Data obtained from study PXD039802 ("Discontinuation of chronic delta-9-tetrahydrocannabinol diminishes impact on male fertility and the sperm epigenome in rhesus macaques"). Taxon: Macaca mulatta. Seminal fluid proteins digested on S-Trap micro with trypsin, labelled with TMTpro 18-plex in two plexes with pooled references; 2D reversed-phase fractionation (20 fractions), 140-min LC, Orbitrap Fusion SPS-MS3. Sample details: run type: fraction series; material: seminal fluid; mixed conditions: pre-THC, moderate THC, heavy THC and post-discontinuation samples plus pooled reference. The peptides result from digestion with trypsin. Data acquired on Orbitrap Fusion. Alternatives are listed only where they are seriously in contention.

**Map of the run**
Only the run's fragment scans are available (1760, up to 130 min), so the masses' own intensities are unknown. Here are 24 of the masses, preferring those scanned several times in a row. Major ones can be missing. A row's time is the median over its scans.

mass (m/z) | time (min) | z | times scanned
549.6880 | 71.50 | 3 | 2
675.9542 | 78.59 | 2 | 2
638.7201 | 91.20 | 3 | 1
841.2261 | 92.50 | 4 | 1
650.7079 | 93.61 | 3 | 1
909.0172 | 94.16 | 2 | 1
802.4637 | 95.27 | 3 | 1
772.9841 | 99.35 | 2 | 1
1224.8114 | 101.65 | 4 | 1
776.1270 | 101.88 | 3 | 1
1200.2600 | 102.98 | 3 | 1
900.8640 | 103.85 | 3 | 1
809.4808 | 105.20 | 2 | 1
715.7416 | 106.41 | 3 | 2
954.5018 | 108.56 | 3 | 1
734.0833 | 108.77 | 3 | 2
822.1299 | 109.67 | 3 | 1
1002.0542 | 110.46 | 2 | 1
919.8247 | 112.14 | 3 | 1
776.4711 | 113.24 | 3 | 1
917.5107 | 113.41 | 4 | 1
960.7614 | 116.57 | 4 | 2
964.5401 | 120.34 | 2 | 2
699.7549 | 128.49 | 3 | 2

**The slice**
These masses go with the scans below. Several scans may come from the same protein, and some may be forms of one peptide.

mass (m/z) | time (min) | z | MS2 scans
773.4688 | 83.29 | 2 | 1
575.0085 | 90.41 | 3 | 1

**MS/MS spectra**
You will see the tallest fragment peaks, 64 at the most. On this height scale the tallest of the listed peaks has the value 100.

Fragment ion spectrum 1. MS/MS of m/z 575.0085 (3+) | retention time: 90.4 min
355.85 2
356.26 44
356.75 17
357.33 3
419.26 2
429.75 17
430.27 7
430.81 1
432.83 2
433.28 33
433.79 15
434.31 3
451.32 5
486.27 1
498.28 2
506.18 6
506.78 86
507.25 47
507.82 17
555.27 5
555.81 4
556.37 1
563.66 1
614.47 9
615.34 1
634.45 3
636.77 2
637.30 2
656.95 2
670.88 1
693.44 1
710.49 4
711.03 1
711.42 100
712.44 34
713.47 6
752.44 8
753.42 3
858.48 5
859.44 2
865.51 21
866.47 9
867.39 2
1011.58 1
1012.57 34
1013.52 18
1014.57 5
Explained peaks:
  451.32 y1
  711.42 y3
  858.48 y4
  429.75 y4^2
  752.44 b4
  865.51 b5
  1012.57 b6
  434.31 y1-NH3
Matches:
* (tmtpro)-YVANIFPYK(tmtpro), 0.70
* (tmtpro)-YVANLFPYK(tmtpro), 0.20
From: inorganic diphosphatase (PPA2, F6PMS8)

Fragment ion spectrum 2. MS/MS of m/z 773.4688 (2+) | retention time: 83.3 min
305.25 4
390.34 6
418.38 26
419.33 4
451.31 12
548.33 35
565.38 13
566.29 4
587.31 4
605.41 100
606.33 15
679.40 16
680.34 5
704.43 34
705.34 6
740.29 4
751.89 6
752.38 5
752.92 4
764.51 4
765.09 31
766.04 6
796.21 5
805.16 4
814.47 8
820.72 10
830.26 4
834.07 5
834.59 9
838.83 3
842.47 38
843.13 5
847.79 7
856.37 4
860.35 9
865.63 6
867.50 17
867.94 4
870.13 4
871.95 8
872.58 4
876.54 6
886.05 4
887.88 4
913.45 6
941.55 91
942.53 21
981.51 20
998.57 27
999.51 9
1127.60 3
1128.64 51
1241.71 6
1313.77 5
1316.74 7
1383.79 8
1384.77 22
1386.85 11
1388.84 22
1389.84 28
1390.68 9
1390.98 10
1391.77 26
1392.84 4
Explained peaks:
  451.31 y1
  605.41 y3
  867.50 y5
  1128.64 y7
  565.38 b2
  679.40 b3
  842.47 b4
  941.55 b5
  998.57 b6
  981.51 b6-NH3
  814.47 a4
Matches:
* (tmtpro)-IFNYVGPK(tmtpro), 0.99
From: CUB domain-containing protein (EGK_20136, F7EM39)

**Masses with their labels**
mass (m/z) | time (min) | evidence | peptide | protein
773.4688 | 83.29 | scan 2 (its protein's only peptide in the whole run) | (tmtpro)-IFNYVGPK(tmtpro) | CUB domain-containing protein (F7EM39) (rests on one peptide)
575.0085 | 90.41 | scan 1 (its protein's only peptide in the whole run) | (tmtpro)-YVANIFPYK(tmtpro) (I or L uncertain) | PPA2 (rests on one peptide)